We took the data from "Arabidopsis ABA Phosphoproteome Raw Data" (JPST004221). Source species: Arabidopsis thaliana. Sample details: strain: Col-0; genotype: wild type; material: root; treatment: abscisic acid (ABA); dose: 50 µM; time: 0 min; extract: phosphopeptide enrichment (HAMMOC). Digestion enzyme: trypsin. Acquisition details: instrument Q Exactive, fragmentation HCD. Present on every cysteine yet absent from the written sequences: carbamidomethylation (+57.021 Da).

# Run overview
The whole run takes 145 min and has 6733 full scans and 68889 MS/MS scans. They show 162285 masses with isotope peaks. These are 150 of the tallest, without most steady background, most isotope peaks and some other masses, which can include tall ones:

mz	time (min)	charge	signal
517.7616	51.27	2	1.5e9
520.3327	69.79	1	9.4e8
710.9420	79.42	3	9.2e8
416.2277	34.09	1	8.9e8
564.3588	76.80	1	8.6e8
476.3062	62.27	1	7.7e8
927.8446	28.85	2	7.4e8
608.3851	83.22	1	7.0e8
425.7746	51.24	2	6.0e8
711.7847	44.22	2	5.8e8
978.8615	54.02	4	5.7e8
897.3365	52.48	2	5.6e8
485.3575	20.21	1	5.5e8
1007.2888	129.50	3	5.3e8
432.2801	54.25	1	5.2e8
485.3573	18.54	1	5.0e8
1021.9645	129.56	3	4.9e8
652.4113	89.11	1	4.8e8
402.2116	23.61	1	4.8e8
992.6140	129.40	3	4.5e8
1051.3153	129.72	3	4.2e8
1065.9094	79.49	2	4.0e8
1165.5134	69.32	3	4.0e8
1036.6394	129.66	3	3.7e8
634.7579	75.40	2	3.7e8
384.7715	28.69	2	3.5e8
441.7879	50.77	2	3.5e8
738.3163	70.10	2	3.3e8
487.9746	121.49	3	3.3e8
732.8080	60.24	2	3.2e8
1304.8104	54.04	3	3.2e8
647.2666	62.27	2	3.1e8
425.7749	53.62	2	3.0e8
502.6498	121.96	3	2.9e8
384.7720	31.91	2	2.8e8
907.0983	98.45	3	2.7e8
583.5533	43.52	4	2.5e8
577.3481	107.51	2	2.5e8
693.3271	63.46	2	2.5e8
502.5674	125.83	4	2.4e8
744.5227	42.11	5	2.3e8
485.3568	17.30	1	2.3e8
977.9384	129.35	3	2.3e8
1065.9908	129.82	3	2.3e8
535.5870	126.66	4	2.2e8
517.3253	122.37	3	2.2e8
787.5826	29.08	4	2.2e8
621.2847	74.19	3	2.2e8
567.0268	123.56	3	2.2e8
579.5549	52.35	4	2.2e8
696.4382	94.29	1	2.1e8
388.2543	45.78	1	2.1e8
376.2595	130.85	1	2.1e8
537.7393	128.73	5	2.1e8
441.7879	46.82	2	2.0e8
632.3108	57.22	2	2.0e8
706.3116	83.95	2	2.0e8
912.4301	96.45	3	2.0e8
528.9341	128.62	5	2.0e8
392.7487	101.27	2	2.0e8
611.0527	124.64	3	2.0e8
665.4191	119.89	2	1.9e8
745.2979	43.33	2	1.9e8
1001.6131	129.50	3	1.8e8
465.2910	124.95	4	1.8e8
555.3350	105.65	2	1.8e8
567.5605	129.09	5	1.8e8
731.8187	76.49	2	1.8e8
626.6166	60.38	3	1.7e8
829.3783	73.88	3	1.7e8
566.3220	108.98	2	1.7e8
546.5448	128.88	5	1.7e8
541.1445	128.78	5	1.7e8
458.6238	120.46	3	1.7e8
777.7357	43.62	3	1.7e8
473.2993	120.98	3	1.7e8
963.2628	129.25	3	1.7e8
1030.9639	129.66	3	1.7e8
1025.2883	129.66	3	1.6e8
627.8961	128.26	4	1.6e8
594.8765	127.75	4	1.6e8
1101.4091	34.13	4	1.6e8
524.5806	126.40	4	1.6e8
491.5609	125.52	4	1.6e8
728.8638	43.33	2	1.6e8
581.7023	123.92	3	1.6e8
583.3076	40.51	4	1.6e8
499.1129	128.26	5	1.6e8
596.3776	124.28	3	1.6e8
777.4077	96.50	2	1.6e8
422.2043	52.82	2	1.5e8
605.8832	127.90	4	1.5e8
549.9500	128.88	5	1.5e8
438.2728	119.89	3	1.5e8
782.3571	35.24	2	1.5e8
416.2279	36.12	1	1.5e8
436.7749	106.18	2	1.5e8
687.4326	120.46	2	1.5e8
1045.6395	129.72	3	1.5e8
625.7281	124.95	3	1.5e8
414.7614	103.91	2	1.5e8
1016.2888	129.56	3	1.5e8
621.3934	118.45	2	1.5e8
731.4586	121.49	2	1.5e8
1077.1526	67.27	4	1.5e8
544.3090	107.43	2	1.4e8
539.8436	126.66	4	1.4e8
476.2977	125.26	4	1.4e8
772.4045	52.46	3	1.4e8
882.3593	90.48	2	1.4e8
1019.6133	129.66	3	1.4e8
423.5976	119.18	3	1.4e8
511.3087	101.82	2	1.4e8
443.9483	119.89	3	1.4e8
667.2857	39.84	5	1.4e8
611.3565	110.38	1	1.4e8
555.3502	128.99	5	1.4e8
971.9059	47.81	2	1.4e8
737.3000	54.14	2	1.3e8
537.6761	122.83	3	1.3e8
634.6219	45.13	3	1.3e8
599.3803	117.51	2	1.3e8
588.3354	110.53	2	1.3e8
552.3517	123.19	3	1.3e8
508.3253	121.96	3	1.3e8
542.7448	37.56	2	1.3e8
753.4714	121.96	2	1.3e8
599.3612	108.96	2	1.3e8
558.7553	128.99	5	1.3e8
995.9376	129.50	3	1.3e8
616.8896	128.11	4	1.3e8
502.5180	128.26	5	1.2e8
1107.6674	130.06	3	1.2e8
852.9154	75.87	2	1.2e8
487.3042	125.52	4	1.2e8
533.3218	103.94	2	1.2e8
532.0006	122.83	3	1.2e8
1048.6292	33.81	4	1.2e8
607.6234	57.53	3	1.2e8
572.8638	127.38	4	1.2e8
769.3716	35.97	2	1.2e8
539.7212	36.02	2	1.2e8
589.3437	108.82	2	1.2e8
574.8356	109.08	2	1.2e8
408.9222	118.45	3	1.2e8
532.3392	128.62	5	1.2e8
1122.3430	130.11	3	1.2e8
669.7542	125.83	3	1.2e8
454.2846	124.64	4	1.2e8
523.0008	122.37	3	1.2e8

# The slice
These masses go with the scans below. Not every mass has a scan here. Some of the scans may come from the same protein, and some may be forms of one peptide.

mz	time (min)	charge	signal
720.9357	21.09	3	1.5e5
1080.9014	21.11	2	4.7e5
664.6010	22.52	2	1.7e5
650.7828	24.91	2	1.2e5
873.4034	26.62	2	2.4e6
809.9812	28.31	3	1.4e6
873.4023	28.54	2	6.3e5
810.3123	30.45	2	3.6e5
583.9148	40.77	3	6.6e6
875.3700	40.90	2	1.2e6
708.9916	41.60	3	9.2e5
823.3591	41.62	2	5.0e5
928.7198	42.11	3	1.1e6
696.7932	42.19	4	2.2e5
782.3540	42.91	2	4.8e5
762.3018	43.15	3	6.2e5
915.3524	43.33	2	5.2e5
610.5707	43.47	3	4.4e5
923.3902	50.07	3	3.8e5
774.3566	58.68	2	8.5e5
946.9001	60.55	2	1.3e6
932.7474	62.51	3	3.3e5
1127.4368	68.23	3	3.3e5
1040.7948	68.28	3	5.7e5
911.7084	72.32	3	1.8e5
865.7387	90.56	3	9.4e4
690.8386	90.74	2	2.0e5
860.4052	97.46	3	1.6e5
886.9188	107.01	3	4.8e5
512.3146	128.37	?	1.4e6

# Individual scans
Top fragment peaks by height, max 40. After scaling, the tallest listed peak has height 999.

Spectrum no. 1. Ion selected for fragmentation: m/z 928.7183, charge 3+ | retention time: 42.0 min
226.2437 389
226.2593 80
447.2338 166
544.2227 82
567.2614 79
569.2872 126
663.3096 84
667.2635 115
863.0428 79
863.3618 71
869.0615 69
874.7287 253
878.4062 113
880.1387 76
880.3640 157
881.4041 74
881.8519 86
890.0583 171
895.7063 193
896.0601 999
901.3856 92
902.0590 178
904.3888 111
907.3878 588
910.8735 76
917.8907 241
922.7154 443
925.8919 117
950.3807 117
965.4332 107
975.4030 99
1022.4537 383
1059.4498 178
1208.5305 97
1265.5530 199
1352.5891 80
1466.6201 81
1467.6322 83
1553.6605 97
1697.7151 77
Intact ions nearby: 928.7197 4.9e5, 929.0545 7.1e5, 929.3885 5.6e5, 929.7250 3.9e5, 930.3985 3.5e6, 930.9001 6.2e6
Call: VPM(+15.99)RS(+79.97)PADHGSSGGSGWGSSQSEGGWK
Confidence: 99%
Ion assignments: 447.2338 [y4], 544.2227 [b9++], 567.2614 [b11-H3PO4++], 569.2872 [b5-H3PO4], 663.3096 [y6], 667.2635 [b5], 878.4062 [y8], 881.8519 [b17++], 896.0601 [precursor-H3PO4+++], 907.3878 [precursor-CH4SO+++], 917.8907 [y19++], 922.7154 [precursor-H2O+++], 950.3807 [b8], 965.4332 [y9], 975.4030 [y20++], 1022.4537 [y10], 1059.4498 [y22++], 1208.5305 [y11], 1265.5530 [y12], 1352.5891 [y13], 1466.6201 [y15], 1467.6322 [y15 M+1], 1553.6605 [y16], 1697.7151 [y18]

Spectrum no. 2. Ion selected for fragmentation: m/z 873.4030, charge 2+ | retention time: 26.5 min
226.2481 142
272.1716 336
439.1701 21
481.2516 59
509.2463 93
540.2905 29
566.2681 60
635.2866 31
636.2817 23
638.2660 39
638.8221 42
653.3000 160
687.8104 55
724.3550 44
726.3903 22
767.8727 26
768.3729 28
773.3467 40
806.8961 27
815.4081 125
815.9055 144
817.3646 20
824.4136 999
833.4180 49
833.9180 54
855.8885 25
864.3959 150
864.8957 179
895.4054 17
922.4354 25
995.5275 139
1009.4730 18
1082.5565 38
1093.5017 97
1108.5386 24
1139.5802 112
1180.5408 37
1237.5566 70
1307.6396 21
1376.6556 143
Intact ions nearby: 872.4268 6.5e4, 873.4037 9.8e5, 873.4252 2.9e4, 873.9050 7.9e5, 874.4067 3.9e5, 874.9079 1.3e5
Call: ISGNHGSPTASVAQS(+79.97)PR
Confidence: 99%
Ion assignments: 272.1716 [y2], 439.1701 [y3], 481.2516 [a5], 509.2463 [b5], 540.2905 [y5-H3PO4], 566.2681 [b6], 635.2866 [b7-H2O], 638.2660 [y5], 638.8221 [y13-H3PO4++], 653.3000 [b7], 687.8104 [y13++], 724.3550 [y15-H3PO4++], 726.3903 [y7-H3PO4], 767.8727 [y16-H3PO4++], 768.3729 [y16-H3PO4++ M+1], 773.3467 [y15++], 824.4136 [precursor-H3PO4++], 864.3959 [precursor-H2O++], 864.8957 [precursor-NH3++], 895.4054 [y8], 922.4354 [b10], 995.5275 [y10-H3PO4], 1009.4730 [b11], 1082.5565 [y11-H3PO4], 1093.5017 [y10], 1108.5386 [b12], 1139.5802 [y12-H3PO4], 1180.5408 [y11], 1237.5566 [y12], 1307.6396 [b14], 1376.6556 [b15-H3PO4]

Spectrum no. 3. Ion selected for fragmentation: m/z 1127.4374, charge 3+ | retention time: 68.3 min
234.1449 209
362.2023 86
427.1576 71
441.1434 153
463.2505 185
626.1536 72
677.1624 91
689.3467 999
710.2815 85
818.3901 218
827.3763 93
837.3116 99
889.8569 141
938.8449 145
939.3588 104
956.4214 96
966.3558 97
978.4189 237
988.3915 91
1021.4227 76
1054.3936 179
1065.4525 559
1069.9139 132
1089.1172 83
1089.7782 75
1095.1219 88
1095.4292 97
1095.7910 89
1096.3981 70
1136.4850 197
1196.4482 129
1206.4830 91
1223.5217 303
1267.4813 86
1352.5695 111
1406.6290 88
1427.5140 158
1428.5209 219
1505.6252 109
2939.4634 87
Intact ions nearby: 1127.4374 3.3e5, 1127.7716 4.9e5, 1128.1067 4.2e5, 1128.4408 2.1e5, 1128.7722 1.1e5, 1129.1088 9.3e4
Call: LAS(+79.97)IDSEEESTYVNS(+79.97)DQESASCEPETQSK
Confidence: 50%
Competing matches: LASIDS(+79.97)EEESTYVNS(+79.97)DQESASCEPETQSK (prob. 45%)
Positional isomers that this scan does not fully resolve.
Ion assignments (first sequence): 234.1449 [y2], 362.2023 [y3], 463.2505 [y4], 689.3467 [y6], 818.3901 [y7], 827.3763 [b8-H3PO4], 889.8569 [y16-H3PO4++], 938.8449 [y16++], 956.4214 [b9-H3PO4], 978.4189 [y8], 988.3915 [y17++], 1054.3936 [b9], 1065.4525 [y9], 1069.9139 [y18++], 1136.4850 [y10], 1206.4830 [y11-NH3], 1223.5217 [y11], 1352.5695 [y12], 1406.6290 [b13-H3PO4]

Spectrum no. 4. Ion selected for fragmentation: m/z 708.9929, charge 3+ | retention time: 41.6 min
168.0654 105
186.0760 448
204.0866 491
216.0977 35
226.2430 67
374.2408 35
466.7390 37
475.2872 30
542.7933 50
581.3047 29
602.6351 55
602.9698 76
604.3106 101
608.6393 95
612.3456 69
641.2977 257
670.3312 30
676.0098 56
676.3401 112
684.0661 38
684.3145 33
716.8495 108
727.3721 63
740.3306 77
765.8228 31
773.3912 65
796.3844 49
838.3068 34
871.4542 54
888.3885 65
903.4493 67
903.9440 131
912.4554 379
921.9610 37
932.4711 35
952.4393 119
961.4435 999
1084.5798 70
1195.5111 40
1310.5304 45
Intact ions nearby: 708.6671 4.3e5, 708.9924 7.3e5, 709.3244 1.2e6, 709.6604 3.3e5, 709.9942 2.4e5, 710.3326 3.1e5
Call: unassigned

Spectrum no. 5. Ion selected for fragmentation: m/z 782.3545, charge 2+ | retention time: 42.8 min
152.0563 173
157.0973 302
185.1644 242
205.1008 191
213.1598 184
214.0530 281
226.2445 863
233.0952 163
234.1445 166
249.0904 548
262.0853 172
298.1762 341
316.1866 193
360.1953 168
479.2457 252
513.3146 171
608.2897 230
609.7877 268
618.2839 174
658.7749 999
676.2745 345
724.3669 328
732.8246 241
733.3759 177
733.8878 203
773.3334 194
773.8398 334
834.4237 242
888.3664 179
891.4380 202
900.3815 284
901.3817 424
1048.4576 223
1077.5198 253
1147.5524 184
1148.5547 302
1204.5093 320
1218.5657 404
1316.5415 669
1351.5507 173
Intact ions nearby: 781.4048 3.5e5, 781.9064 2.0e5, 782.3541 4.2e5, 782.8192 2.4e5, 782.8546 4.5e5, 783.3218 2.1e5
Call: VLM(+15.99)NTTS(+79.97)IESSASK
Confidence: 85%
Competing matches: VLM(+15.99)NTT(+79.97)SIESSASK (prob. 10%)
Positional isomers that this scan does not fully resolve.
Ion assignments (first sequence): 185.1644 [a2], 213.1598 [b2], 234.1445 [y2], 360.1953 [b3], 479.2457 [y5], 608.2897 [y6], 676.2745 [y12++], 732.8246 [y13++], 773.8398 [precursor-NH3++], 888.3664 [y8], 891.4380 [y9-H3PO4], 1204.5093 [y11], 1351.5507 [y12]

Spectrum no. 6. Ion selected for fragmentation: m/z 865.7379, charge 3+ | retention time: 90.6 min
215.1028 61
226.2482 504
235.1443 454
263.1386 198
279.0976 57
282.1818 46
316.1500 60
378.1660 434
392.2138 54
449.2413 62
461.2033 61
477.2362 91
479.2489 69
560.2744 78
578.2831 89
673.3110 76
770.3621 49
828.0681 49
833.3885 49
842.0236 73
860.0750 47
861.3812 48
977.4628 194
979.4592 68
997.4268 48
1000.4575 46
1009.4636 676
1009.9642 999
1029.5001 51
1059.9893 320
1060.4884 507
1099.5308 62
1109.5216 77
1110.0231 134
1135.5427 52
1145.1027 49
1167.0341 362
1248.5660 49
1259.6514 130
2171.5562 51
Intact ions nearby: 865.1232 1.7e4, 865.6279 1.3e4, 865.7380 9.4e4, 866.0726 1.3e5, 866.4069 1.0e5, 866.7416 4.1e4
Call: VYDVTPFM(+15.99)DDHPGGDEVLLSSTGK
Confidence: 90%
Ion assignments: 215.1028 [internal DV], 235.1443 [a2], 263.1386 [b2], 279.0976 [internal YD], 316.1500 [internal DVT], 378.1660 [b3], 392.2138 [y4], 449.2413 [a4], 477.2362 [b4], 479.2489 [y5], 560.2744 [b5-H2O], 578.2831 [b5], 977.4628 [y19-CH4SO++], 1000.4575 [y19-H2O++], 1009.4636 [y19++], 1009.9642 [y19++ M+1], 1059.9893 [y20++], 1060.4884 [y20++ M+1], 1109.5216 [y21++], 1110.0231 [y21++ M+1], 1167.0341 [y22++], 1248.5660 [y23++], 1259.6514 [y13]

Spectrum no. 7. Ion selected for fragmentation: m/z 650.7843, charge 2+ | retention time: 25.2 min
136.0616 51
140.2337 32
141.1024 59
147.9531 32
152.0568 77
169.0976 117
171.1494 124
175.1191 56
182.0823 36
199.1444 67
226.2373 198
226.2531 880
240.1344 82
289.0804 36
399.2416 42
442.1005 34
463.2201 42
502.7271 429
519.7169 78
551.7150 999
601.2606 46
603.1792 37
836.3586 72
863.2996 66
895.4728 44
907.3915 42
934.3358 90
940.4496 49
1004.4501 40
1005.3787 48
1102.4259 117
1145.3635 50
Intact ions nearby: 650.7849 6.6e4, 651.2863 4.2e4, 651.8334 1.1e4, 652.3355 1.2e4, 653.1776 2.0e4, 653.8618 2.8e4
Call: VVPAAAEM(+15.99)S(+79.97)SSR
Confidence: 35%
Competing matches: VVPAAAEM(+15.99)SSS(+79.97)R (prob. 30%); VVPAAAEM(+15.99)SS(+79.97)SR (prob. 30%)
Positional isomers that this scan does not fully resolve.
Ion assignments (first sequence): 141.1024 [internal PA-CO], 169.0976 [internal PA], 171.1494 [a2], 175.1191 [y1], 199.1444 [b2], 240.1344 [internal PAA], 502.7271 [y10-H3PO4++], 519.7169 [y10-CH4SO++], 551.7150 [y10++], 836.3586 [y8-H3PO4], 863.2996 [y7], 907.3915 [y9-H3PO4], 934.3358 [y8], 1004.4501 [y10-H3PO4], 1005.3787 [y9], 1102.4259 [y10]

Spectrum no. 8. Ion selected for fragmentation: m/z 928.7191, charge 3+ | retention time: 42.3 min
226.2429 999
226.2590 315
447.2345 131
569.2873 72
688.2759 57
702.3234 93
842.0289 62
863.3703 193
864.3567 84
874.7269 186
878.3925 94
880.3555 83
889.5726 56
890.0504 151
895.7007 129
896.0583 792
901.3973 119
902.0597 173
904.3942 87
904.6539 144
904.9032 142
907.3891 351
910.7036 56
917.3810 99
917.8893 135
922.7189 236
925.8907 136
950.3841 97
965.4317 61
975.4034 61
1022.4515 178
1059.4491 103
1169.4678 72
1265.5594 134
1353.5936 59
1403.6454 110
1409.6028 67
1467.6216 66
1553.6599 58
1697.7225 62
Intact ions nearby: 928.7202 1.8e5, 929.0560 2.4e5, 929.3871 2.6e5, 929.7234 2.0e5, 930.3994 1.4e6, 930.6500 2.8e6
Same precursor as scan 1 and at about the same time. The peaks in common include scan 1's y9, y10, y12, y16, y18, y19++, y20++ and y22++.
Call: VPM(+15.99)RS(+79.97)PADHGSSGGSGWGSSQSEGGWK
Confidence: 90%
Ion assignments: 447.2345 [y4], 569.2873 [b5-H3PO4], 688.2759 [b13++], 878.3925 [y8], 895.7007 [y26+++], 896.0583 [precursor-H3PO4+++], 907.3891 [precursor-CH4SO+++], 917.8893 [y19++], 922.7189 [precursor-H2O+++], 950.3841 [b8], 965.4317 [y9], 975.4034 [y20++], 1022.4515 [y10], 1059.4491 [y22++], 1169.4678 [b23++], 1265.5594 [y12], 1409.6028 [y14], 1553.6599 [y16], 1697.7225 [y18]

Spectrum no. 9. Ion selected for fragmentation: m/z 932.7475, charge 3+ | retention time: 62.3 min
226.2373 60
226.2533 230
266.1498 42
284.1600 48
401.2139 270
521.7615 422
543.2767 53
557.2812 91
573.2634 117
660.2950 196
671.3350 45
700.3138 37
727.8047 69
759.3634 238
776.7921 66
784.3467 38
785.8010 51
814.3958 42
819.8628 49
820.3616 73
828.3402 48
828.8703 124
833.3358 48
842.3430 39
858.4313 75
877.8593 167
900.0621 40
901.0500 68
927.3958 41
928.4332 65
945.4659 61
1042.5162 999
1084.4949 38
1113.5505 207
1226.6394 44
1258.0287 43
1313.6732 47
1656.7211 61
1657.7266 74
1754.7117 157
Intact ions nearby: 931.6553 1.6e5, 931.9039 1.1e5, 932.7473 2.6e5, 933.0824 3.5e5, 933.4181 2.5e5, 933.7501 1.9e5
Call: KEGEVQQES(+79.97)SN(+0.98)GESLAPSVVSGDPER
Confidence: 90%
Ion assignments: 266.1498 [internal PSV-H2O], 284.1600 [internal PSV], 401.2139 [y3], 521.7615 [y10++], 543.2767 [b5], 557.2812 [y11++], 573.2634 [y5], 660.2950 [y6], 671.3350 [b6], 759.3634 [y7], 776.7921 [b14-H2O++], 785.8010 [b14++], 828.8703 [b16-H3PO4++], 833.3358 [b15-H2O++], 842.3430 [b15++], 858.4313 [y8], 877.8593 [b16++], 928.4332 [b8], 945.4659 [y9], 1042.5162 [y10], 1084.4949 [b10-H3PO4], 1113.5505 [y11], 1226.6394 [y12], 1313.6732 [y13], 1656.7211 [b16-H3PO4], 1657.7266 [b16-H3PO4 M+1], 1754.7117 [b16]

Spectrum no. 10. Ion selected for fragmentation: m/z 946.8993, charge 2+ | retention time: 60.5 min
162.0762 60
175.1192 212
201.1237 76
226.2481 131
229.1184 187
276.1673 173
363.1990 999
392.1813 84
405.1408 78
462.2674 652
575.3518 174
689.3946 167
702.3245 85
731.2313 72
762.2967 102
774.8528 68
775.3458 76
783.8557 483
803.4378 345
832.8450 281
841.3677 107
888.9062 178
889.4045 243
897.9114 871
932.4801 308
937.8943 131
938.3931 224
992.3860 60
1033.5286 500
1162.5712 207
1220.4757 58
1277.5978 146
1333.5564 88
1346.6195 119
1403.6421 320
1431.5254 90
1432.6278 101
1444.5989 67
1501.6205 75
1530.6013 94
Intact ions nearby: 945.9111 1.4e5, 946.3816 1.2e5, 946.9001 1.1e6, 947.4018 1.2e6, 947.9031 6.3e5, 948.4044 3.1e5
Call: IDYGS(+79.97)DETENNIVSTR
Confidence: 99%
Ion assignments: 175.1192 [y1], 201.1237 [a2], 229.1184 [b2], 276.1673 [y2], 363.1990 [y3], 392.1813 [b3], 462.2674 [y4], 575.3518 [y5], 689.3946 [y6], 702.3245 [y13-H3PO4++], 731.2313 [b6], 762.2967 [b7-H3PO4], 783.8557 [y14-H3PO4++], 803.4378 [y7], 832.8450 [y14++], 841.3677 [y15-H3PO4++], 897.9114 [precursor-H3PO4++], 932.4801 [y8], 937.8943 [precursor-H2O++], 938.3931 [precursor-NH3++], 992.3860 [b9-H3PO4], 1033.5286 [y9], 1162.5712 [y10], 1220.4757 [b11-H3PO4], 1277.5978 [y11], 1333.5564 [b12-H3PO4], 1346.6195 [y12-H3PO4], 1403.6421 [y13-H3PO4], 1431.5254 [b12], 1432.6278 [b13-H3PO4], 1444.5989 [y12], 1501.6205 [y13], 1530.6013 [b13]

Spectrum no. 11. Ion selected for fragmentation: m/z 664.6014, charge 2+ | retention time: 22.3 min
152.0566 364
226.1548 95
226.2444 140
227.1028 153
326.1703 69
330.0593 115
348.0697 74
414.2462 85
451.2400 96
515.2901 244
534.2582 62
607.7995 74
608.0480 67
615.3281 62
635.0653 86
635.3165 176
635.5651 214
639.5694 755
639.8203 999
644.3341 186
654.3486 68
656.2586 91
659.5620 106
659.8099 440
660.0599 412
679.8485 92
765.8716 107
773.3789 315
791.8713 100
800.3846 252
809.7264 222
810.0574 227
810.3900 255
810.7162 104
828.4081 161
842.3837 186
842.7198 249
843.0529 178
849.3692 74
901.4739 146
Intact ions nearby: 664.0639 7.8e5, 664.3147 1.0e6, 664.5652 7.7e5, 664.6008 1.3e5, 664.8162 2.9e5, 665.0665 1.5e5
Call: no confident match

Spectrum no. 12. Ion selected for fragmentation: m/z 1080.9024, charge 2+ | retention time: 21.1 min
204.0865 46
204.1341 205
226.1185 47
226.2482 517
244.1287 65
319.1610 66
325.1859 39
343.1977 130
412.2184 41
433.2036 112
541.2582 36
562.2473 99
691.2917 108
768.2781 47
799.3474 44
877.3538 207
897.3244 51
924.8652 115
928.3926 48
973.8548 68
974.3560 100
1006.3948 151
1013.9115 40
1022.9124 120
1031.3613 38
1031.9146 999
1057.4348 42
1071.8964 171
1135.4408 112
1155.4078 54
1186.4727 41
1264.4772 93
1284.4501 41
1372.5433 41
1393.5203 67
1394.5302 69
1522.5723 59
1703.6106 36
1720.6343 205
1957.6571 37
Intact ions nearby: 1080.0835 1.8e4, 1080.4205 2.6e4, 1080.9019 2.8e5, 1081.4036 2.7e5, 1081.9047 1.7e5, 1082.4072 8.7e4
Call: VDKS(+79.97)EEEEEEGEEENDGK
Confidence: 99%
Ion assignments: 204.1341 [y2], 244.1287 [internal DK], 319.1610 [y3], 325.1859 [b3-H2O], 343.1977 [b3], 412.2184 [b4-H3PO4], 433.2036 [y4], 541.2582 [b5-H3PO4], 562.2473 [y5], 691.2917 [y6], 768.2781 [b6], 799.3474 [b7-H3PO4], 877.3538 [y8], 897.3244 [b7], 924.8652 [y16-H3PO4++], 928.3926 [b8-H3PO4], 973.8548 [y16++], 974.3560 [y16++ M+1], 1006.3948 [y9], 1031.3613 [y17++], 1031.9146 [precursor-H3PO4++], 1057.4348 [b9-H3PO4], 1071.8964 [precursor-H2O++], 1135.4408 [y10], 1155.4078 [b9], 1186.4727 [b10-H3PO4], 1264.4772 [y11], 1284.4501 [b10], 1372.5433 [b12-H3PO4], 1393.5203 [y12], 1394.5302 [y12 M+1], 1522.5723 [y13], 1720.6343 [y15-H3PO4], 1957.6571 [b16]

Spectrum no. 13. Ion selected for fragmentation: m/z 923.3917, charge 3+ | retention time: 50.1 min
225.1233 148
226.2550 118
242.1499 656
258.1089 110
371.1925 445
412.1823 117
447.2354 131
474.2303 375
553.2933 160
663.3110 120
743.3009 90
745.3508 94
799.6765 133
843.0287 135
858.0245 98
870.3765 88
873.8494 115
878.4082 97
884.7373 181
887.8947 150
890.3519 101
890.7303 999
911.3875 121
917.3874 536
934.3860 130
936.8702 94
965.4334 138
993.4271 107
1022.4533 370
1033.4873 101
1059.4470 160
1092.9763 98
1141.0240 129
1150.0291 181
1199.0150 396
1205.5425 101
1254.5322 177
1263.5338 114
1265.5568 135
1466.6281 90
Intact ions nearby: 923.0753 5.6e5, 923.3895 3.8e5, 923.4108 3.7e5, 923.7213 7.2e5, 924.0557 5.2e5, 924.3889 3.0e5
Compared with scan 1, the neutral mass is about 15.98 Da lighter. The peaks in common include that scan's y4, y6, y8, y9, y10, y12, y15 and y22++. Shifted by that mass, divided by the ion's charge: that scan's b8 to 934.3860, b17++ to 873.8494.
Call: VPMRS(+79.97)PADHGSSGGSGWGSSQSEGGWK
Confidence: 90%
Ion assignments: 447.2354 [y4], 553.2933 [b5-H3PO4], 663.3110 [y6], 743.3009 [b15-H2O++], 873.8494 [b17++], 878.4082 [y8], 890.7303 [precursor-H3PO4+++], 917.3874 [precursor-H2O+++], 934.3860 [b8], 936.8702 [b19-H2O++], 965.4334 [y9], 1022.4533 [y10], 1059.4470 [y22++], 1265.5568 [y12], 1466.6281 [y15]

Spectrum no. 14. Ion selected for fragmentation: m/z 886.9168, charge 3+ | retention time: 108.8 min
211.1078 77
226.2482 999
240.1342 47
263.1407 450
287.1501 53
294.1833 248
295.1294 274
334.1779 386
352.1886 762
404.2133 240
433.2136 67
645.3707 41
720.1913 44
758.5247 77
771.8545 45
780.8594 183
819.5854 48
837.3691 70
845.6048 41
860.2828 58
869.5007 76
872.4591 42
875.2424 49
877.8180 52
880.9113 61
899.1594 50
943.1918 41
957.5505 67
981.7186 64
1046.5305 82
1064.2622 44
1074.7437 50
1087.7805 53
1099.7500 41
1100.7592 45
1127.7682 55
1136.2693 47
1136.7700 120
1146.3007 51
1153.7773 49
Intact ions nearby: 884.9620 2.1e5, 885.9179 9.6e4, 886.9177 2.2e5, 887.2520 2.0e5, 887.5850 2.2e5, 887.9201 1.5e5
Call: unidentified

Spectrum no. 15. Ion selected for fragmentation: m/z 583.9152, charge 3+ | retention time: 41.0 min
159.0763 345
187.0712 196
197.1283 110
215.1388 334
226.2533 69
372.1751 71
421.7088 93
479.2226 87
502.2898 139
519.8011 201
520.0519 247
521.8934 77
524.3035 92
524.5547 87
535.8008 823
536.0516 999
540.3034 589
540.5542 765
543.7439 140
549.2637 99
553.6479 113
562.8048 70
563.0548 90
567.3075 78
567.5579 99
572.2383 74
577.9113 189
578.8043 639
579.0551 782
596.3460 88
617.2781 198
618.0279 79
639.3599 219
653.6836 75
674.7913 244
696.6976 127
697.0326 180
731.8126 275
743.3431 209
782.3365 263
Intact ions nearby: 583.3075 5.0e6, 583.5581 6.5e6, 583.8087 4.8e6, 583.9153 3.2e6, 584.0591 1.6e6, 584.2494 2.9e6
Call: DATNDFEDVGHSDTAR
Confidence: 99%
Ion assignments: 159.0763 [a2], 187.0712 [b2], 372.1751 [y7++], 421.7088 [y8++], 479.2226 [y9++], 521.8934 [y14+++], 543.7439 [y10++], 549.2637 [y5], 577.9113 [precursor-H2O+++], 617.2781 [y11++], 674.7913 [y12++], 731.8126 [y13++], 743.3431 [y7], 782.3365 [y14++]

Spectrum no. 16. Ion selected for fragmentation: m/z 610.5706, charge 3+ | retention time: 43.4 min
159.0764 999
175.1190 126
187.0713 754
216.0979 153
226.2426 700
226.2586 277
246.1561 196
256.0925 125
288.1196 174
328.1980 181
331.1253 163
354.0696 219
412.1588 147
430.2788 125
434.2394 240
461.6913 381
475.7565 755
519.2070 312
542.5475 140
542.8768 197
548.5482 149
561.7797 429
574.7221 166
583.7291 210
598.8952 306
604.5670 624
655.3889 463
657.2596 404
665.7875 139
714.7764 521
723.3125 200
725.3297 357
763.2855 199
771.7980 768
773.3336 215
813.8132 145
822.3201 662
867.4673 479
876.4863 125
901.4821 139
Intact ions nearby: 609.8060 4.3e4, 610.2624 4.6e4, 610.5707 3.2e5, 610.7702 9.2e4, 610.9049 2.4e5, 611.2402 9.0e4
Against scan 15, this peptide measures about 79.97 Da heavier. Recurring here: scan 15's b2. Shifted by that mass, divided by the ion's charge: scan 15's y7++ to 412.1588, y8++ to 461.6913, y9++ to 519.2070, y10++ to 583.7291, y11++ to 657.2596.
Call: DATNDFEDVGHS(+79.97)DTAR
Confidence: 75%
Competing matches: DATNDFEDVGHSDT(+79.97)AR (prob. 25%)
Positional isomers that this scan does not fully resolve.
Ion assignments (first sequence): 159.0764 [a2], 175.1190 [y1], 187.0713 [b2], 216.0979 [internal TN], 246.1561 [y2], 288.1196 [b3], 331.1253 [internal TND], 412.1588 [y7++], 461.6913 [y8++], 519.2070 [y9++], 548.5482 [y14+++], 574.7221 [y10-H2O++], 583.7291 [y10++], 604.5670 [precursor-H2O+++], 657.2596 [y11++], 665.7875 [y12-H3PO4++], 714.7764 [y12++], 725.3297 [y7-H3PO4], 763.2855 [y13-NH3++], 771.7980 [y13++], 773.3336 [y14-H3PO4++], 813.8132 [y14-NH3++], 822.3201 [y14++]

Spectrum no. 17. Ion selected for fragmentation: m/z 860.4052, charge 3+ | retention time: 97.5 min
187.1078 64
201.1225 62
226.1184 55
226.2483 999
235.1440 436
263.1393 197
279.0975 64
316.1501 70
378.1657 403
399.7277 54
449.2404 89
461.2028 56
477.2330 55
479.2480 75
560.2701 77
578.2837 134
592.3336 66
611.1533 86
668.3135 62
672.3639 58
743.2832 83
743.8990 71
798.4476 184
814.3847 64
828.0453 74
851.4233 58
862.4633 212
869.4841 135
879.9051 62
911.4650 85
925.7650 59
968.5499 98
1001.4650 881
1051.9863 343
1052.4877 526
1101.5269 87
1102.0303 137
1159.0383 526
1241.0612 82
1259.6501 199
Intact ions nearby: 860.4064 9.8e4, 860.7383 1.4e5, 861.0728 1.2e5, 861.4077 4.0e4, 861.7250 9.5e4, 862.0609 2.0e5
Against scan 6, the neutral mass is about 16.00 Da lighter. Recurring here: that scan's b2, b3, b4, b5, y5 and y13. Moved by the same mass, divided by the ion's charge: that scan's y19++ to 1001.4650, y20++ to 1051.9863, y21++ to 1101.5269, y22++ to 1159.0383.
Call: VYDVTPFMDDHPGGDEVLLSSTGK
Confidence: 90%
Ion assignments: 187.1078 [y2-NH3], 201.1225 [internal VT], 235.1440 [a2], 263.1393 [b2], 279.0975 [internal YD], 316.1501 [internal DVT], 378.1657 [b3], 449.2404 [a4], 477.2330 [b4], 479.2480 [y5], 560.2701 [b5-H2O], 578.2837 [b5], 592.3336 [y6], 743.2832 [internal PFMDDH], 1001.4650 [y19++], 1051.9863 [y20++], 1052.4877 [y20++ M+1], 1101.5269 [y21++], 1102.0303 [y21++ M+1], 1159.0383 [y22++], 1259.6501 [y13]

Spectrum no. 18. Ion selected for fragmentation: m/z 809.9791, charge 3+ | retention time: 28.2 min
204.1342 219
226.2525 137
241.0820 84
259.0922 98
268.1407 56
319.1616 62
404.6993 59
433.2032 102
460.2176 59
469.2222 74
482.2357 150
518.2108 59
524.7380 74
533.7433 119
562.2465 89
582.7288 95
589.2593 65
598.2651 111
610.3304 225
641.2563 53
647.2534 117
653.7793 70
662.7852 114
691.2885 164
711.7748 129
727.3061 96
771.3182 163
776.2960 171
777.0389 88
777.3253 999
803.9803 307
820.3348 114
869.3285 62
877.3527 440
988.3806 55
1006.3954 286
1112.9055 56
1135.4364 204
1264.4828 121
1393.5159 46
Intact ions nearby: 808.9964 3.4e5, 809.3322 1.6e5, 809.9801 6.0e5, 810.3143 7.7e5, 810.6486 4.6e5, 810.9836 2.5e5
Compared with scan 12, the neutral mass is about 267.13 Da heavier. Shared peaks include scan 12's y4, y5, y6, y8, y9, y10, y11 and y12. Moved by the same mass: scan 12's b3 to 610.3304 (b5 here).
Call: (-17.03)-QRVDKS(+79.97)EEEEEEGEEENDGK
Confidence: 99%
Ion assignments: 204.1342 [y2], 241.0820 [internal EE-H2O], 259.0922 [internal EE], 268.1407 [b2], 319.1616 [y3], 404.6993 [b7-H3PO4++], 433.2032 [y4], 469.2222 [b8-H3PO4++], 482.2357 [b4], 518.2108 [b8++], 533.7433 [b9-H3PO4++], 562.2465 [y5], 582.7288 [b9++], 598.2651 [b10-H3PO4++], 610.3304 [b5], 647.2534 [b10++], 662.7852 [b11-H3PO4++], 691.2885 [y6], 711.7748 [b11++], 727.3061 [b12-H3PO4++], 776.2960 [b12++], 777.3253 [b6], 803.9803 [precursor-H2O+++], 820.3348 [y7], 869.3285 [b14++], 877.3527 [y8], 988.3806 [y9-H2O], 1006.3954 [y9], 1112.9055 [b18++], 1135.4364 [y10], 1264.4828 [y11], 1393.5159 [y12]

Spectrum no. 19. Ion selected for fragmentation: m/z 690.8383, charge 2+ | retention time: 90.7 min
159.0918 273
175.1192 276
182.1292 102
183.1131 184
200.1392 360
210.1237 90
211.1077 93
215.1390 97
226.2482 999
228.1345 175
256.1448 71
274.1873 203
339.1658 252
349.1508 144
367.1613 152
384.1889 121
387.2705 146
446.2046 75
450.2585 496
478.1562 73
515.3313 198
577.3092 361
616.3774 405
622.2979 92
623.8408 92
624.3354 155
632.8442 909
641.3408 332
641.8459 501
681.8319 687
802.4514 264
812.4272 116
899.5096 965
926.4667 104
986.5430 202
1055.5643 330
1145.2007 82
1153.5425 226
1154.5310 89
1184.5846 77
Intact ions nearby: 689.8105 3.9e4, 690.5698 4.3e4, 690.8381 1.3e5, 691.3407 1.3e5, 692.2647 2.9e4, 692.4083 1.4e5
Call: QVS(+79.97)SPWTQIVR
Confidence: 95%
Competing matches: QVSS(+79.97)PWTQIVR (prob. 5%)
Positional isomers that this scan does not fully resolve.
Ion assignments (first sequence): 159.0918 [imm. W], 175.1192 [y1], 200.1392 [a2], 210.1237 [b2-H2O], 211.1077 [b2-NH3], 228.1345 [b2], 274.1873 [y2], 384.1889 [b4-H3PO4], 387.2705 [y3], 450.2585 [y7++], 515.3313 [y4], 616.3774 [y5], 641.8459 [precursor-H3PO4++], 681.8319 [precursor-H2O++], 802.4514 [y6], 899.5096 [y7], 986.5430 [y8], 1055.5643 [y9-H3PO4], 1153.5425 [y9]

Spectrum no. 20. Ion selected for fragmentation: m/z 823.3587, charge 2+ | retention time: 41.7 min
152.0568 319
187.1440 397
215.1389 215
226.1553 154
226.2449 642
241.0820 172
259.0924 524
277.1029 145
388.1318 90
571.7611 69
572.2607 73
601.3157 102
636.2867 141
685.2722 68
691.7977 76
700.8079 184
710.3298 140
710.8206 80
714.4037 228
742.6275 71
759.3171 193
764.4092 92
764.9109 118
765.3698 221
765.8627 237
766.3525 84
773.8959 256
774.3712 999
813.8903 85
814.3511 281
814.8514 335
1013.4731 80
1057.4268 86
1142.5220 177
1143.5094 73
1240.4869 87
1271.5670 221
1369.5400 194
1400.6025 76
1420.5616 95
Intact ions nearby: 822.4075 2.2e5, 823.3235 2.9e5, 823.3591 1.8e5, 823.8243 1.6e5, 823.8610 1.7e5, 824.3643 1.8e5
Call: KPALEFS(+79.97)DKADGNSS
Confidence: 30%
Competing matches: KPALEFSDKADGNS(+79.97)S (prob. 30%)
Positional isomers that this scan does not fully resolve.
Ion assignments (first sequence): 226.1553 [b2], 710.3298 [y14-H3PO4++], 759.3171 [y14++], 774.3712 [precursor-H3PO4++], 814.3511 [precursor-H2O++], 814.8514 [precursor-NH3++], 1420.5616 [y13]

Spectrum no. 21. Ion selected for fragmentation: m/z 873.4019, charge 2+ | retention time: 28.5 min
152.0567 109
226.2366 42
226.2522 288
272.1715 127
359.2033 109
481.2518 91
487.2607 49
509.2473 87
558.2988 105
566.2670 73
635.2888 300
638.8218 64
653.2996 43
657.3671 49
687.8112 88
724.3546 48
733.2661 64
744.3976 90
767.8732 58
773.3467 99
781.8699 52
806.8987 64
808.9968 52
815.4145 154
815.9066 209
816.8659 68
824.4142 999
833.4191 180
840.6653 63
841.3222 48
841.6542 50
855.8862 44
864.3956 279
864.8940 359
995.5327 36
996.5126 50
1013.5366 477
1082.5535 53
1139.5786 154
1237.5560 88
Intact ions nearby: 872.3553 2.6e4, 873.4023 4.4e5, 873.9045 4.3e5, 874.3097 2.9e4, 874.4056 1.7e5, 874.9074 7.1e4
Same precursor as scan 2, but 2 min later. A modification may sit on another residue here, which would move the fragments between the two sites. The peaks in common include that scan's b5, b6, y2, y12, y13++ and y15++.
Call: ISGNHGS(+79.97)PTASVAQSPR
Confidence: 99%
Ion assignments: 272.1715 [y2], 359.2033 [y3], 481.2518 [a5], 487.2607 [y4], 509.2473 [b5], 558.2988 [y5], 566.2670 [b6], 635.2888 [b7-H3PO4], 638.8218 [y13-H3PO4++], 657.3671 [y6], 687.8112 [y13++], 724.3546 [y15-H3PO4++], 733.2661 [b7], 744.3976 [y7], 767.8732 [y16-H3PO4++], 773.3467 [y15++], 816.8659 [y16++], 824.4142 [precursor-H3PO4++], 864.3956 [precursor-H2O++], 864.8940 [precursor-NH3++], 995.5327 [y10-H2O], 996.5126 [y10-NH3], 1013.5366 [y10], 1082.5535 [y11-H3PO4], 1139.5786 [y12-H3PO4], 1237.5560 [y12]

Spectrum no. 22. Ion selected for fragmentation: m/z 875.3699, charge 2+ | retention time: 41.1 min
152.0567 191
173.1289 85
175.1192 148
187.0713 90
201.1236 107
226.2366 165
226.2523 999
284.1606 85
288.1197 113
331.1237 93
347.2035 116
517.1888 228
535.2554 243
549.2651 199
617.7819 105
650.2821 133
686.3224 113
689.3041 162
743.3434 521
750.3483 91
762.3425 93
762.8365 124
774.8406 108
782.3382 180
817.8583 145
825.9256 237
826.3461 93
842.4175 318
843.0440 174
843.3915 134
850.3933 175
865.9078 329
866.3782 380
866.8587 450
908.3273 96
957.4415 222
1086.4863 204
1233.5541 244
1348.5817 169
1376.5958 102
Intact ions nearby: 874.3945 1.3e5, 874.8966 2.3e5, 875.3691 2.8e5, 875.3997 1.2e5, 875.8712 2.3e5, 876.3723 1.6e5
Same neutral mass as scan 15, at another charge and at about the same time. The peaks in common include that scan's b2, y5, y7 and y14++.
Call: DATNDFEDVGHSDTAR
Confidence: 99%
Ion assignments: 175.1192 [y1], 187.0713 [b2], 288.1197 [b3], 331.1237 [internal TND], 347.2035 [y3], 517.1888 [b5], 549.2651 [y5], 686.3224 [y6], 743.3434 [y7], 782.3382 [y14++], 817.8583 [y15++], 842.4175 [y8], 866.8587 [precursor-NH3++], 908.3273 [b8], 957.4415 [y9], 1086.4863 [y10], 1233.5541 [y11], 1348.5817 [y12]

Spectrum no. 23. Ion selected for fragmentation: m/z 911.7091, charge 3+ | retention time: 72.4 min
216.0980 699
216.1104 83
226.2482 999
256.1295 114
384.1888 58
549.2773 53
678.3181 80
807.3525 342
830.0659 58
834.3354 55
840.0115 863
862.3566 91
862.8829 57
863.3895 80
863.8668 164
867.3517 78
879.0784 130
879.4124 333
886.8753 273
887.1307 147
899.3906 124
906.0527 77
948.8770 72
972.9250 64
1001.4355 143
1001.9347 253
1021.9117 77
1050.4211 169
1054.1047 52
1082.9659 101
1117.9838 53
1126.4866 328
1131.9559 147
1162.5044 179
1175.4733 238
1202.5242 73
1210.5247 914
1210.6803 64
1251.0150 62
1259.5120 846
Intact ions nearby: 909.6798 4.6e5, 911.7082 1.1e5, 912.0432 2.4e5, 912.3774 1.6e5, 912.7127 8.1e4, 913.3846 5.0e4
Call: SQPASYGFYSPARDEADDEGS(+79.97)FTR
Confidence: 60%
Competing matches: SQPASYGFYSPARDEADDEGSFT(+79.97)R (prob. 30%)
Positional isomers that this scan does not fully resolve.
Ion assignments (first sequence): 216.0980 [b2], 256.1295 [internal PAS], 384.1888 [b4], 549.2773 [y5-H3PO4], 678.3181 [y6-H3PO4], 840.0115 [y22+++], 899.3906 [y16-H3PO4++], 972.9250 [y17-H3PO4++], 1001.4355 [b9], 1021.9117 [y17++], 1050.4211 [y18++], 1082.9659 [y19-H3PO4++], 1126.4866 [y20-H3PO4++], 1131.9559 [y19++], 1175.4733 [y20++], 1210.5247 [y22-H3PO4++], 1251.0150 [y22-NH3++], 1259.5120 [y22++]

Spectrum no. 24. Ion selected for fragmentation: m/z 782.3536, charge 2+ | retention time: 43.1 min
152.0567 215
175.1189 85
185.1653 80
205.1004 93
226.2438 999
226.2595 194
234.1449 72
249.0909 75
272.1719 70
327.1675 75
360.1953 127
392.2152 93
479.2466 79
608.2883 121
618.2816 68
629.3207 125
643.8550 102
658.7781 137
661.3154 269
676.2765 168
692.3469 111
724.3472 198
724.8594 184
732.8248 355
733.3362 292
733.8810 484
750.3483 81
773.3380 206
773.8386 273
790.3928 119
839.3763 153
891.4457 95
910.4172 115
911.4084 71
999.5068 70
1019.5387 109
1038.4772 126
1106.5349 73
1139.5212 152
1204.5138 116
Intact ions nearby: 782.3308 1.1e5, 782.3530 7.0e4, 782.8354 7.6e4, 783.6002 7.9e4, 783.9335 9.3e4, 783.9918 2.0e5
Same precursor as scan 5 and at about the same time. Shared peaks include scan 5's b3, y2, y5, y6, y11, y12++ and y13++.
Call: VLM(+15.99)NTTS(+79.97)IESSASK
Confidence: 90%
Competing matches: VLM(+15.99)NTT(+79.97)SIESSASK (prob. 5%)
Positional isomers that this scan does not fully resolve.
Ion assignments (first sequence): 185.1653 [a2], 234.1449 [y2], 360.1953 [b3], 392.2152 [y4], 479.2466 [y5], 608.2883 [y6], 676.2765 [y12++], 732.8248 [y13++], 773.8386 [precursor-NH3++], 790.3928 [y8-H3PO4], 891.4457 [y9-H3PO4], 1106.5349 [y11-H3PO4], 1204.5138 [y11]

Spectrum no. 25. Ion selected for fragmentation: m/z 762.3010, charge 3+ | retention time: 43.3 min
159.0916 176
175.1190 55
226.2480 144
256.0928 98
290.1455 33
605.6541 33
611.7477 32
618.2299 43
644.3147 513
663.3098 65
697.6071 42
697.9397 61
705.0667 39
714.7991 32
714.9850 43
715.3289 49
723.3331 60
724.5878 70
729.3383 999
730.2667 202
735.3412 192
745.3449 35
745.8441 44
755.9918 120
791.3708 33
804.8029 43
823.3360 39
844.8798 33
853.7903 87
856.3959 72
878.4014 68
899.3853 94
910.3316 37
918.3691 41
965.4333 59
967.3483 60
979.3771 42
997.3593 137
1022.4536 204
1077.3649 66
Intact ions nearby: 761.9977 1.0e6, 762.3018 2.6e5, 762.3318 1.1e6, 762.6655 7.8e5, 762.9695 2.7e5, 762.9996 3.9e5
Compared with scan 13, the neutral mass is about 483.27 Da lighter. Shared peaks include that scan's y6, y8, y9 and y10.
Call: S(+79.97)PADHGSSGGSGWGSSQSEGGWK
Confidence: 65%
Competing matches: SPADHGS(+79.97)SGGSGWGSSQSEGGWK (prob. 10%); SPADHGSS(+79.97)GGSGWGSSQSEGGWK (prob. 10%); SPADHGSSGGS(+79.97)GWGSSQSEGGWK (prob. 5%)
Positional isomers that this scan does not fully resolve.
Ion assignments (first sequence): 159.0916 [imm. W], 611.7477 [b14-H3PO4++], 663.3098 [y6], 791.3708 [y7], 878.4014 [y8], 965.4333 [y9], 1022.4536 [y10], 1077.3649 [b12]

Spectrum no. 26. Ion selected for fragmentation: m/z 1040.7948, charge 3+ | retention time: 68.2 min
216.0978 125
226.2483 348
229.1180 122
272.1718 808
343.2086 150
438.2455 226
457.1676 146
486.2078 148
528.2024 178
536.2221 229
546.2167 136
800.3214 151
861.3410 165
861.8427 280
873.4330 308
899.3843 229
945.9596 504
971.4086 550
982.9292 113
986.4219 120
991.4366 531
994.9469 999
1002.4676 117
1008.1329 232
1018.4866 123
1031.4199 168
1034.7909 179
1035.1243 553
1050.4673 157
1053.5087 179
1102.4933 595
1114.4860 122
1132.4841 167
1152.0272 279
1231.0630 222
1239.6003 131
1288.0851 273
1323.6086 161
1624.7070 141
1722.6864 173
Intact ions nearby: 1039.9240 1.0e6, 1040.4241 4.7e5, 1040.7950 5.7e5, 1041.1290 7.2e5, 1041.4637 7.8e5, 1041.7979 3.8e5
Call: N(+0.98)GASGSANGTVSQPSAQGSFTELPSHNPS(+79.97)PR
Confidence: 90%
Ion assignments: 216.0978 [a3], 272.1718 [y2], 438.2455 [y4-H3PO4], 457.1676 [b6-H2O], 486.2078 [y8++], 528.2024 [b7-H2O], 536.2221 [y4], 546.2167 [b7], 800.3214 [b10-H2O], 873.4330 [y8-H3PO4], 899.3843 [b11-H2O], 945.9596 [y18-H3PO4++], 971.4086 [y8], 986.4219 [b12-H2O], 994.9469 [y18++], 1008.1329 [precursor-H3PO4+++], 1034.7909 [precursor-H2O+++], 1035.1243 [precursor-NH3+++], 1050.4673 [y19-NH3++], 1053.5087 [y20-H3PO4++], 1102.4933 [y20++], 1114.4860 [b13-H2O], 1132.4841 [b13], 1152.0272 [y21++], 1231.0630 [y23++], 1288.0851 [y24++], 1323.6086 [y25++]

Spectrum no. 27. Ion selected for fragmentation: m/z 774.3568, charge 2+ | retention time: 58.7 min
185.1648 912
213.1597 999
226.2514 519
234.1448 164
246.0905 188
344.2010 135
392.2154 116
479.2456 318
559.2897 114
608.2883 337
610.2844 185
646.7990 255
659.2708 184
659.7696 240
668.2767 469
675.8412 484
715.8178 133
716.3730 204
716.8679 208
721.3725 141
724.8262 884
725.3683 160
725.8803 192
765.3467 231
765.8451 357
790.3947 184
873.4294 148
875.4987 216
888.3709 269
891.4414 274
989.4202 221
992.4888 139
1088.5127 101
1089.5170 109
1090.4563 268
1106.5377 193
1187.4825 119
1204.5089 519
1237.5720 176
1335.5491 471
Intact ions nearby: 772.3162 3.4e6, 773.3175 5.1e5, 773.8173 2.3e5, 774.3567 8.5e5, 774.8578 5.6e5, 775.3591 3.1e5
Compared with scan 24, the neutral mass is about 15.99 Da lighter. The peaks in common include scan 24's y2, y4, y5, y6 and y11. Shifted by that mass, divided by the ion's charge: that scan's b3 to 344.2010, y12++ to 668.2767, y13++ to 724.8262.
Call: VLMNTTS(+79.97)IESSASK
Confidence: 99%
Ion assignments: 185.1648 [a2], 213.1597 [b2], 234.1448 [y2], 246.0905 [internal MN], 344.2010 [b3], 392.2154 [y4], 479.2456 [y5], 559.2897 [b5], 608.2883 [y6], 659.2708 [y12-H2O++], 659.7696 [y12-NH3++], 668.2767 [y12++], 715.8178 [y13-H2O++], 721.3725 [y7], 724.8262 [y13++], 725.3683 [precursor-H3PO4++], 765.3467 [precursor-H2O++], 765.8451 [precursor-NH3++], 790.3947 [y8-H3PO4], 888.3709 [y8], 891.4414 [y9-H3PO4], 989.4202 [y9], 992.4888 [y10-H3PO4], 1090.4563 [y10], 1106.5377 [y11-H3PO4], 1187.4825 [y11-NH3], 1204.5089 [y11], 1237.5720 [y12-H3PO4], 1335.5491 [y12]

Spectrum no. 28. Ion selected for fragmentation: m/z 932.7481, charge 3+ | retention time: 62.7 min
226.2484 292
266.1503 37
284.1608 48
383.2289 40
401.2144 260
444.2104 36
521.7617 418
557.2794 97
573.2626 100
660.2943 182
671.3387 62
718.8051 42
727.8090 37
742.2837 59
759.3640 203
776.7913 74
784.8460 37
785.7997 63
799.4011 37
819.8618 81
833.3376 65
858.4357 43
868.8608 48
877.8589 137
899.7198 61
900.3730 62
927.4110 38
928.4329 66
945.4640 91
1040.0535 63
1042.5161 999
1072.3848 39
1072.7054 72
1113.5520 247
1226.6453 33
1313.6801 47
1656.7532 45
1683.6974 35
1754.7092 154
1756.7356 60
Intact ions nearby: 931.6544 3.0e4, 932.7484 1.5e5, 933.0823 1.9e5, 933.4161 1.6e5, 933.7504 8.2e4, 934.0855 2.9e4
Same precursor as scan 9 and at about the same time. Recurring here: that scan's y8, y9, y10, y10++, y11, y11++, y12 and y13.
Call: KEGEVQQES(+79.97)SN(+0.98)GESLAPSVVSGDPER
Confidence: 90%
Ion assignments: 266.1503 [internal PSV-H2O], 284.1608 [internal PSV], 383.2289 [internal PSVV], 401.2144 [y3], 444.2104 [b4], 521.7617 [y10++], 557.2794 [y11++], 573.2626 [y5], 660.2943 [y6], 671.3387 [b6], 742.2837 [b13++], 759.3640 [y7], 776.7913 [b14-H2O++], 785.7997 [b14++], 799.4011 [b7], 833.3376 [b15-H2O++], 858.4357 [y8], 868.8608 [b16-H2O++], 877.8589 [b16++], 928.4329 [b8], 945.4640 [y9], 1042.5161 [y10], 1113.5520 [y11], 1226.6453 [y12], 1313.6801 [y13], 1656.7532 [b16-H3PO4], 1754.7092 [b16]

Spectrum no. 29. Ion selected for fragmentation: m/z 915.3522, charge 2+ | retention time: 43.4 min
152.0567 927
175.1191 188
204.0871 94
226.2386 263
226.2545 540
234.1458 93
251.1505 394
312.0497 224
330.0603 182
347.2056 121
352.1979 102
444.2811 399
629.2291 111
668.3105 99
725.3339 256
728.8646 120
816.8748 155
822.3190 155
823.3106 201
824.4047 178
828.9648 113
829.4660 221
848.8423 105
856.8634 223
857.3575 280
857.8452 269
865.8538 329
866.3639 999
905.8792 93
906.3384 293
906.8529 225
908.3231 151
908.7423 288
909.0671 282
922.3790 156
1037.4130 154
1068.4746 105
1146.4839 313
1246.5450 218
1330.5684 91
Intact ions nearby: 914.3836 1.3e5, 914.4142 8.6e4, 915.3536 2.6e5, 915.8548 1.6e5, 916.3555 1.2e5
Against scan 22, this peptide measures about 79.96 Da heavier. Shared peaks include that scan's b8, y1 and y3. Moved by the same mass, divided by the ion's charge: scan 22's y5 to 629.2291, y7 to 823.3106, y8 to 922.3790, y9 to 1037.4130, y14++ to 822.3190.
Call: DATNDFEDVGHS(+79.97)DTAR
Confidence: 98%
Ion assignments: 175.1191 [y1], 347.2056 [y3], 629.2291 [y5], 668.3105 [y6-H3PO4], 725.3339 [y7-H3PO4], 822.3190 [y14++], 823.3106 [y7], 824.4047 [y8-H3PO4], 848.8423 [y15-H2O++], 857.8452 [y15++], 866.3639 [precursor-H3PO4++], 906.3384 [precursor-H2O++], 906.8529 [precursor-NH3++], 908.3231 [b8], 922.3790 [y8], 1037.4130 [y9], 1068.4746 [y10-H3PO4], 1330.5684 [y12-H3PO4]

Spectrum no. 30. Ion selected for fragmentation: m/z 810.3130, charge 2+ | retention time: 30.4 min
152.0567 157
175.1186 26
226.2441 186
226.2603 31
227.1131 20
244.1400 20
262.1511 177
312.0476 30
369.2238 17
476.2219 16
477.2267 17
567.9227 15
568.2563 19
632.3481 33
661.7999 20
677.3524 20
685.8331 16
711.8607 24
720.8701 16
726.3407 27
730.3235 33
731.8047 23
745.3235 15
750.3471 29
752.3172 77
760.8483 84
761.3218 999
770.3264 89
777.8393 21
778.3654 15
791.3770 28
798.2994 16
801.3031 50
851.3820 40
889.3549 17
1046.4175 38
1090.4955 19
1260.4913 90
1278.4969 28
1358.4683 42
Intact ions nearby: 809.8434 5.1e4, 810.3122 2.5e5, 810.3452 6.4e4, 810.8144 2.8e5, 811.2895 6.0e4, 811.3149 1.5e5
Call: SRYS(+79.97)FTCSSSDSR
Confidence: 85%
Ion assignments: 175.1186 [y1], 227.1131 [b2-NH3], 244.1400 [b2], 262.1511 [y2], 476.2219 [b4-H3PO4], 761.3218 [precursor-H3PO4++], 798.2994 [y7], 801.3031 [precursor-H2O++], 1046.4175 [y9], 1260.4913 [b11-H3PO4], 1278.4969 [y11-H3PO4], 1358.4683 [b11]

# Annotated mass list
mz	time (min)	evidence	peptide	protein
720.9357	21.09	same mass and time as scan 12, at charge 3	VDKS(+79.97)EEEEEEGEEENDGK	CHR12
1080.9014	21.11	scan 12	VDKS(+79.97)EEEEEEGEEENDGK	CHR12
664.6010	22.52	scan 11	no label	-
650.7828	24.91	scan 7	VVPAAAEM(+15.99)S(+79.97)SSR (site uncertain)	Tetratricopeptide SHNi-TPR domain-containing protein (A0A654FW96)
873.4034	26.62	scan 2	ISGNHGSPTASVAQS(+79.97)PR	LARP1C
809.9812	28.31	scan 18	(-17.03)-QRVDKS(+79.97)EEEEEEGEEENDGK	CHR12
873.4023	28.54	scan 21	ISGNHGS(+79.97)PTASVAQSPR	LARP1C
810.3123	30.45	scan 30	SRYS(+79.97)FTCSSSDSR	CHR12
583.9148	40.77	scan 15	DATNDFEDVGHSDTAR	CYTB5-E
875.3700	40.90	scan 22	DATNDFEDVGHSDTAR	CYTB5-E
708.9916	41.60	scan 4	no label	-
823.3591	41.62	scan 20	KPALEFS(+79.97)DKADGNSS (only a guess)	Tetratricopeptide SHNi-TPR domain-containing protein (A0A654FW96), if the peptide is right
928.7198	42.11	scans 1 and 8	VPM(+15.99)RS(+79.97)PADHGSSGGSGWGSSQSEGGWK	SPT6
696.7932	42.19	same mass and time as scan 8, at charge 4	VPM(+15.99)RS(+79.97)PADHGSSGGSGWGSSQSEGGWK	SPT6
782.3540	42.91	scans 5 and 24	VLM(+15.99)NTTS(+79.97)IESSASK (site uncertain)	Tetratricopeptide SHNi-TPR domain-containing protein (A0A654FW96)
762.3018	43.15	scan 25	S(+79.97)PADHGSSGGSGWGSSQSEGGWK (site uncertain)	SPT6
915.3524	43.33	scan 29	DATNDFEDVGHS(+79.97)DTAR	CYTB5-E
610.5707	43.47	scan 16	DATNDFEDVGHS(+79.97)DTAR (site uncertain)	CYTB5-E
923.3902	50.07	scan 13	VPMRS(+79.97)PADHGSSGGSGWGSSQSEGGWK	SPT6
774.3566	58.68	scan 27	VLMNTTS(+79.97)IESSASK	Tetratricopeptide SHNi-TPR domain-containing protein (A0A654FW96)
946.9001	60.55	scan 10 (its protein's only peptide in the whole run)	IDYGS(+79.97)DETENNIVSTR	hypothetical protein (A0A7G2E8P3) (rests on one peptide)
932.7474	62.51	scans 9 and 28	KEGEVQQES(+79.97)SN(+0.98)GESLAPSVVSGDPER	Tetratricopeptide SHNi-TPR domain-containing protein (A0A654FW96)
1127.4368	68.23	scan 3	LAS(+79.97)IDSEEESTYVNS(+79.97)DQESASCEPETQSK (site uncertain)	Outer arm dynein light chain 1 protein (Q9LVH8)
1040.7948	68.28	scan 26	N(+0.98)GASGSANGTVSQPSAQGSFTELPSHNPS(+79.97)PR	LARP1C
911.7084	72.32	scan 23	SQPASYGFYSPARDEADDEGS(+79.97)FTR (site uncertain)	Outer arm dynein light chain 1 protein (Q9LVH8)
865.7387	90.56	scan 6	VYDVTPFM(+15.99)DDHPGGDEVLLSSTGK	CYTB5-E
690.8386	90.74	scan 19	QVS(+79.97)SPWTQIVR (site uncertain)	LARP1C
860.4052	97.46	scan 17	VYDVTPFMDDHPGGDEVLLSSTGK	CYTB5-E
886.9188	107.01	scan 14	no label	-
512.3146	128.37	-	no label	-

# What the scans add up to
- Scans 1, 8, 13 and 25: 2 peptides of Transcription elongation factor SPT6 homolog (SPT6, A8MS85). These scans cover residues 1428-1454 of its 1647 residues.
- Scans 2, 19, 21 and 26: 3 peptides of La-related protein 1C (LARP1C, Q94K80). These scans cover residues 19-35, 40-50 and 208-238 of its 523 residues.
- Scans 3 and 23: 2 peptides of Outer arm dynein light chain 1 protein (Q9LVH8). These scans cover residues 339-362 and 370-398 of its 1035 residues.
- Scans 5, 7, 9, 24, 27 and 28: 3 peptides of Tetratricopeptide SHNi-TPR domain-containing protein (At4g37210, A0A654FW96). These scans cover residues 149-174, 407-418 and 464-477 of its 492 residues. Scan 20 may belong here too.
- Scans 6, 15, 16, 17, 22 and 29: 2 peptides of Cytochrome b5 isoform E (CYTB5-E, Q42342). These scans cover residues 30-69 of its 134 residues.
- Scans 12, 18 and 30: 3 peptides of Probable ATP-dependent DNA helicase CHR12 (CHR12, F4J9M5). These scans cover residues 1048-1067 and 1080-1092 of its 1102 residues.